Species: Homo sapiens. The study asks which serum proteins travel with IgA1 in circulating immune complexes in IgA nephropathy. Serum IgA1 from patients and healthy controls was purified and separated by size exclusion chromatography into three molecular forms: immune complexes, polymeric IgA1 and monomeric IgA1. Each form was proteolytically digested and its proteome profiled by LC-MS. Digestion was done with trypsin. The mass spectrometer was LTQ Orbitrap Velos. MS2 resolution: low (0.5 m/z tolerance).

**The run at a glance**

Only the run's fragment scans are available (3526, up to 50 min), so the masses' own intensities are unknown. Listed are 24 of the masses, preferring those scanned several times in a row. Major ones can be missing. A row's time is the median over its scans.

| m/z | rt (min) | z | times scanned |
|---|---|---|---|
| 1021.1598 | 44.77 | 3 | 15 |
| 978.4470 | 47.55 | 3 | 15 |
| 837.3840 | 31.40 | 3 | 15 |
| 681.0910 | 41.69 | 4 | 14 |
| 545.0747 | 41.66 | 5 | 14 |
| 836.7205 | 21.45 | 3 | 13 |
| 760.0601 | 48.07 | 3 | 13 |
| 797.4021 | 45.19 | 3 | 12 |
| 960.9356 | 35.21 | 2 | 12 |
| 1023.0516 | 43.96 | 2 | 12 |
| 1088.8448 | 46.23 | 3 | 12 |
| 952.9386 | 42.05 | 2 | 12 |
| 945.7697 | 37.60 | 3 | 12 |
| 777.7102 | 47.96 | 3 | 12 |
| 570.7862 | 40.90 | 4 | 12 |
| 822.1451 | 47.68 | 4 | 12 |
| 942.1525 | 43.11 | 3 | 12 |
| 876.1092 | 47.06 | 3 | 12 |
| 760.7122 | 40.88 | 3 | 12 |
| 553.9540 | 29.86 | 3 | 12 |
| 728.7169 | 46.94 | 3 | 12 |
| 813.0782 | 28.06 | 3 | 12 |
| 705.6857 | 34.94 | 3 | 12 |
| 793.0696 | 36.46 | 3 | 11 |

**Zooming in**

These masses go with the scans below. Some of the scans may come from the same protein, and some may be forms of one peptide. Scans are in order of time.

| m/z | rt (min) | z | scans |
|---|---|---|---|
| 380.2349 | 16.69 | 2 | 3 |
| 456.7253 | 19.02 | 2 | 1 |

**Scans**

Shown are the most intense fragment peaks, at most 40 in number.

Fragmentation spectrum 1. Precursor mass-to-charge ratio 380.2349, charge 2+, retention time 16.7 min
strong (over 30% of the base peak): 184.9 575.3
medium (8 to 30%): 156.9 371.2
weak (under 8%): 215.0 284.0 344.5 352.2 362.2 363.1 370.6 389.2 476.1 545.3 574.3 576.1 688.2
Candidates, best first:
1. ALVDTLK [moderate]
From: Apolipoprotein B-100 (APOB, P04114) (or a close relative), if the peptide is right
Identified fragments: 575.3 is y5, 184.9 is b2, 156.9 is a2, 371.2 is precursor-H2O++, 476.1 is y4, 284.0 is b3, 576.1 is y5 isotope

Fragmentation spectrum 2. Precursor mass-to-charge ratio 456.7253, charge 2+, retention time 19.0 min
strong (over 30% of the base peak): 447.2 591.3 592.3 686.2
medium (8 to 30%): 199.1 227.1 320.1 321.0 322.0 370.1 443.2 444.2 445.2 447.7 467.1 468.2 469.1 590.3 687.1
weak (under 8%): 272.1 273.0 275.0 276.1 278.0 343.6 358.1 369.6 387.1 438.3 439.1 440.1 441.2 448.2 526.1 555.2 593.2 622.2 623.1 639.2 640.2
Candidates, best first:
1. LLCNFM[+15.9949]R [moderate]
From: Proteasome subunit alpha type-1 (PSMA1, P25786), if the peptide is right
Identified fragments: 686.2 is y5, 591.3 is b5, 444.2 is b4, 227.1 is b2, 199.1 is a2, 687.1 is y5 isotope, 447.7 is precursor-H2O++, 343.6 is y5++

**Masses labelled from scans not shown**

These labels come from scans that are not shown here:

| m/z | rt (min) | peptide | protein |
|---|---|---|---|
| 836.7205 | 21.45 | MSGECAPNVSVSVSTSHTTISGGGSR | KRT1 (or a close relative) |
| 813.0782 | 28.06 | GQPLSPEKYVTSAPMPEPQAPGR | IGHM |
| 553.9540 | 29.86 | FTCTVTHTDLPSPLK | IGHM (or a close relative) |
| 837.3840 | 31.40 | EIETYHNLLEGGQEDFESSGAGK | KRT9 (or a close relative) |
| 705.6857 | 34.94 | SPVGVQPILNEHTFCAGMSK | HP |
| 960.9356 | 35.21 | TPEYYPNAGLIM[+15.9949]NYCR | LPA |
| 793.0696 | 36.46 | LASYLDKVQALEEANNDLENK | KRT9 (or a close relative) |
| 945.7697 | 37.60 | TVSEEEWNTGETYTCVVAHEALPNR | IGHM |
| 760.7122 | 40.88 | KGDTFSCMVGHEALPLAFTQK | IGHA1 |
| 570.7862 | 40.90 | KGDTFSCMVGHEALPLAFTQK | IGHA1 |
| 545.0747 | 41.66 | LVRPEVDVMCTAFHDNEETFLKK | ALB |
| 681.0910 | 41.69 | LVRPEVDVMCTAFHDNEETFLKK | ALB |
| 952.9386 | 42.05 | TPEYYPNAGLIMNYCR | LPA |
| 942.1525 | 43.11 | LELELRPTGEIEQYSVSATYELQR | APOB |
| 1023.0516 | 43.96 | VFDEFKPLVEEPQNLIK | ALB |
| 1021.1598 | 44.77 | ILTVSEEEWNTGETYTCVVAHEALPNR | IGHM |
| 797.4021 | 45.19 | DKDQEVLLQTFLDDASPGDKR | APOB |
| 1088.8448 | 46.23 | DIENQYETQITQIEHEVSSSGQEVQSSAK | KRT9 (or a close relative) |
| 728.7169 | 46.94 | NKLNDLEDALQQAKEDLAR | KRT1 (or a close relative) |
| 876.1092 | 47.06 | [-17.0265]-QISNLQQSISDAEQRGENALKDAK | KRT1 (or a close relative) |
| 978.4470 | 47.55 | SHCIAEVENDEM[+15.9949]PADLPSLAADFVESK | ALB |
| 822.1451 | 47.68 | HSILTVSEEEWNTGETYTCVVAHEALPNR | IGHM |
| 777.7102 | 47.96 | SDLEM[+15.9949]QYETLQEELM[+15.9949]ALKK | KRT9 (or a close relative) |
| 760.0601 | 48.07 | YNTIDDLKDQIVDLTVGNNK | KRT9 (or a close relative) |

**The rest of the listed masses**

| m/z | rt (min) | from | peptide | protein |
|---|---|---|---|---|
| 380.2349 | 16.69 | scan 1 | ALVDTLK (uncertain) | APOB (or a close relative), if the peptide is right |
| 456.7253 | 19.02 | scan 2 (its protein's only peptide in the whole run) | LLCNFM[+15.9949]R (uncertain) | PSMA1, if the peptide is right (rests on one peptide) |